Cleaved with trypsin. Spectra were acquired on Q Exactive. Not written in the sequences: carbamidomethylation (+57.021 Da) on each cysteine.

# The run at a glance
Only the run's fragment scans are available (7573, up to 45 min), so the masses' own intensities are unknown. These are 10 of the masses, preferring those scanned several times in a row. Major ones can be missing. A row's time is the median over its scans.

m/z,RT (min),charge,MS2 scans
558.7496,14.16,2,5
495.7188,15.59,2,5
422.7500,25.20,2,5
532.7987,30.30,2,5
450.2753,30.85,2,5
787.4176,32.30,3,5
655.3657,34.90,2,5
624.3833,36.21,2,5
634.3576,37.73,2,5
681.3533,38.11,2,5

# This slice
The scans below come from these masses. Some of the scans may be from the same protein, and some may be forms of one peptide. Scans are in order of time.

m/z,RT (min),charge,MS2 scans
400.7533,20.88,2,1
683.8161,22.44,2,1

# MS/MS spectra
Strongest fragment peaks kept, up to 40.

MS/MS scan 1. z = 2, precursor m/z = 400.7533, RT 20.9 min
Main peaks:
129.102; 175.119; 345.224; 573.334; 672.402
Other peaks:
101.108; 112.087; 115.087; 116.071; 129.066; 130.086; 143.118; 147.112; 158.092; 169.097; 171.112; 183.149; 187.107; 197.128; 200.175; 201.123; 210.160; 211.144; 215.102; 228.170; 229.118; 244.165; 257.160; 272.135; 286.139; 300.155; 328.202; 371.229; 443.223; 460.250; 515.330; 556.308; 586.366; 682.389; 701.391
Fragment ions: {"y1 +R": 175.119, "y5": 573.334, "y6 +V": 672.402, "b2 +KV": 228.170, "y1-NH3": 158.092, "y5-NH3": 556.308, "b2-H2O": 210.160, "b2-NH3": 211.144, "a1": 101.108, "a2": 200.175, "imm. R-NH3": 112.087}
Peptide candidates:
1) KVDVAIR (probable)
Likely co-fragmented peptide: VDAILNR (2+), giving b2 215.102, b3 286.139, y4 515.330, y5 586.366, y6 701.391

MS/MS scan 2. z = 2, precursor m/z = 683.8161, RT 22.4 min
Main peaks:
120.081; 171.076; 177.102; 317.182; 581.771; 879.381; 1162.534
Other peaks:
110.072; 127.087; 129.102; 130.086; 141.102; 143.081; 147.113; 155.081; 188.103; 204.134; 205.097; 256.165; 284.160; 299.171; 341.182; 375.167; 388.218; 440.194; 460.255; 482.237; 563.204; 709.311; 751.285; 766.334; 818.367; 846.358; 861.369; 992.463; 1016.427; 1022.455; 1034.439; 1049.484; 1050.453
Fragment ions: {"y7": 879.381, "y7++": 440.194, "y8 +I": 992.463, "b3 +KMD": 375.167, "b6 +IMM(ox)": 766.334, "y7-H2O": 861.369}
Peptide candidates:
1) KMDIMM(ox)AEPER (uncertain)
2) KMDIM(ox)MAEPER (outside chance)

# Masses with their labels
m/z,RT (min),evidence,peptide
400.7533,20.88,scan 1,KVDVAIR
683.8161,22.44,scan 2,KMDIMM(ox)AEPER (only a guess)